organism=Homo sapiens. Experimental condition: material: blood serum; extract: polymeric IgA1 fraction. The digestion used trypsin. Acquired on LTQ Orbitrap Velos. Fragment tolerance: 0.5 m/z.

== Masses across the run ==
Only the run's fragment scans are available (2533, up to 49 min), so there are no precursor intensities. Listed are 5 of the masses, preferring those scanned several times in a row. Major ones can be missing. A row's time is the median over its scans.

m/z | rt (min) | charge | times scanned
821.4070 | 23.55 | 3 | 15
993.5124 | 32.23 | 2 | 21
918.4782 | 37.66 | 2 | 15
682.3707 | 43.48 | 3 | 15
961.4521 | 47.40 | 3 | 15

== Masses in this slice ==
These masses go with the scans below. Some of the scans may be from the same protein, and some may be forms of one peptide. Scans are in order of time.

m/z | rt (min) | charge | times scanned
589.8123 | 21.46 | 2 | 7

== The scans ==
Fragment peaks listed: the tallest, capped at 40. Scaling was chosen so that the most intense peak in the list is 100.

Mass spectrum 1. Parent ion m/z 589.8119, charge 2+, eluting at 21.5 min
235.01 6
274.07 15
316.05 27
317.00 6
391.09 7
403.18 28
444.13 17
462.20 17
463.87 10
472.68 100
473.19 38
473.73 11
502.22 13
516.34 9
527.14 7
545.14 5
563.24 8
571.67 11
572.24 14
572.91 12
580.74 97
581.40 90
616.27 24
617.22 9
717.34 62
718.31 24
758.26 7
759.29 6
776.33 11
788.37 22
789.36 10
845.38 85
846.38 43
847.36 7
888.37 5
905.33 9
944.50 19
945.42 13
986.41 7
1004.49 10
Proposed sequence: SVM[Oxidation]KTNDIVR
Chance of being right: 90%
Close rivals: SM[Oxidation]VKTNDIVR 10%
These differ by one swap of neighbours.
Annotation, taking the likeliest candidate:
235.01 6 ?
274.07 15 y2
316.05 27 b3-H2O
317.00 6 ?
391.09 7 ?
403.18 28 ?
444.13 17 b4-H2O
462.20 17 b4
463.87 10 ?
472.68 100 ?
473.19 38 ?
473.73 11 ?
502.22 13 y4
516.34 9 ?
527.14 7 ?
545.14 5 b5-H2O
563.24 8 b5
571.67 11 ?
572.24 14 ?
572.91 12 ?
580.74 97 precursor-H2O++
581.40 90 ?
616.27 24 y5
617.22 9 y5 M+1
717.34 62 y6
718.31 24 y6 M+1
758.26 7 ?
759.29 6 ?
776.33 11 ?
788.37 22 ?
789.36 10 ?
845.38 85 y7
846.38 43 y7 M+1
847.36 7 ?
888.37 5 b8-NH3
905.33 9 b8
944.50 19 ?
945.42 13 ?
986.41 7 b9-H2O
1004.49 10 b9

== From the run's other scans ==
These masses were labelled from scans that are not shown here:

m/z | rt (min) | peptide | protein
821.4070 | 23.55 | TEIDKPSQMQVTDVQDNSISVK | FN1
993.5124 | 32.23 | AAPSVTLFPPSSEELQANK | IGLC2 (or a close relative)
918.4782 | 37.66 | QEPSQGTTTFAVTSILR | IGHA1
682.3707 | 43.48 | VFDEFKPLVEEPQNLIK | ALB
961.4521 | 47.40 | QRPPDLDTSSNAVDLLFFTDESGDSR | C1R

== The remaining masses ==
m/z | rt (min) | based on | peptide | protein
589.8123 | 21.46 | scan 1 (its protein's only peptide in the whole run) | SVM[Oxidation]KTNDIVR | PSMD5 (rests on one peptide)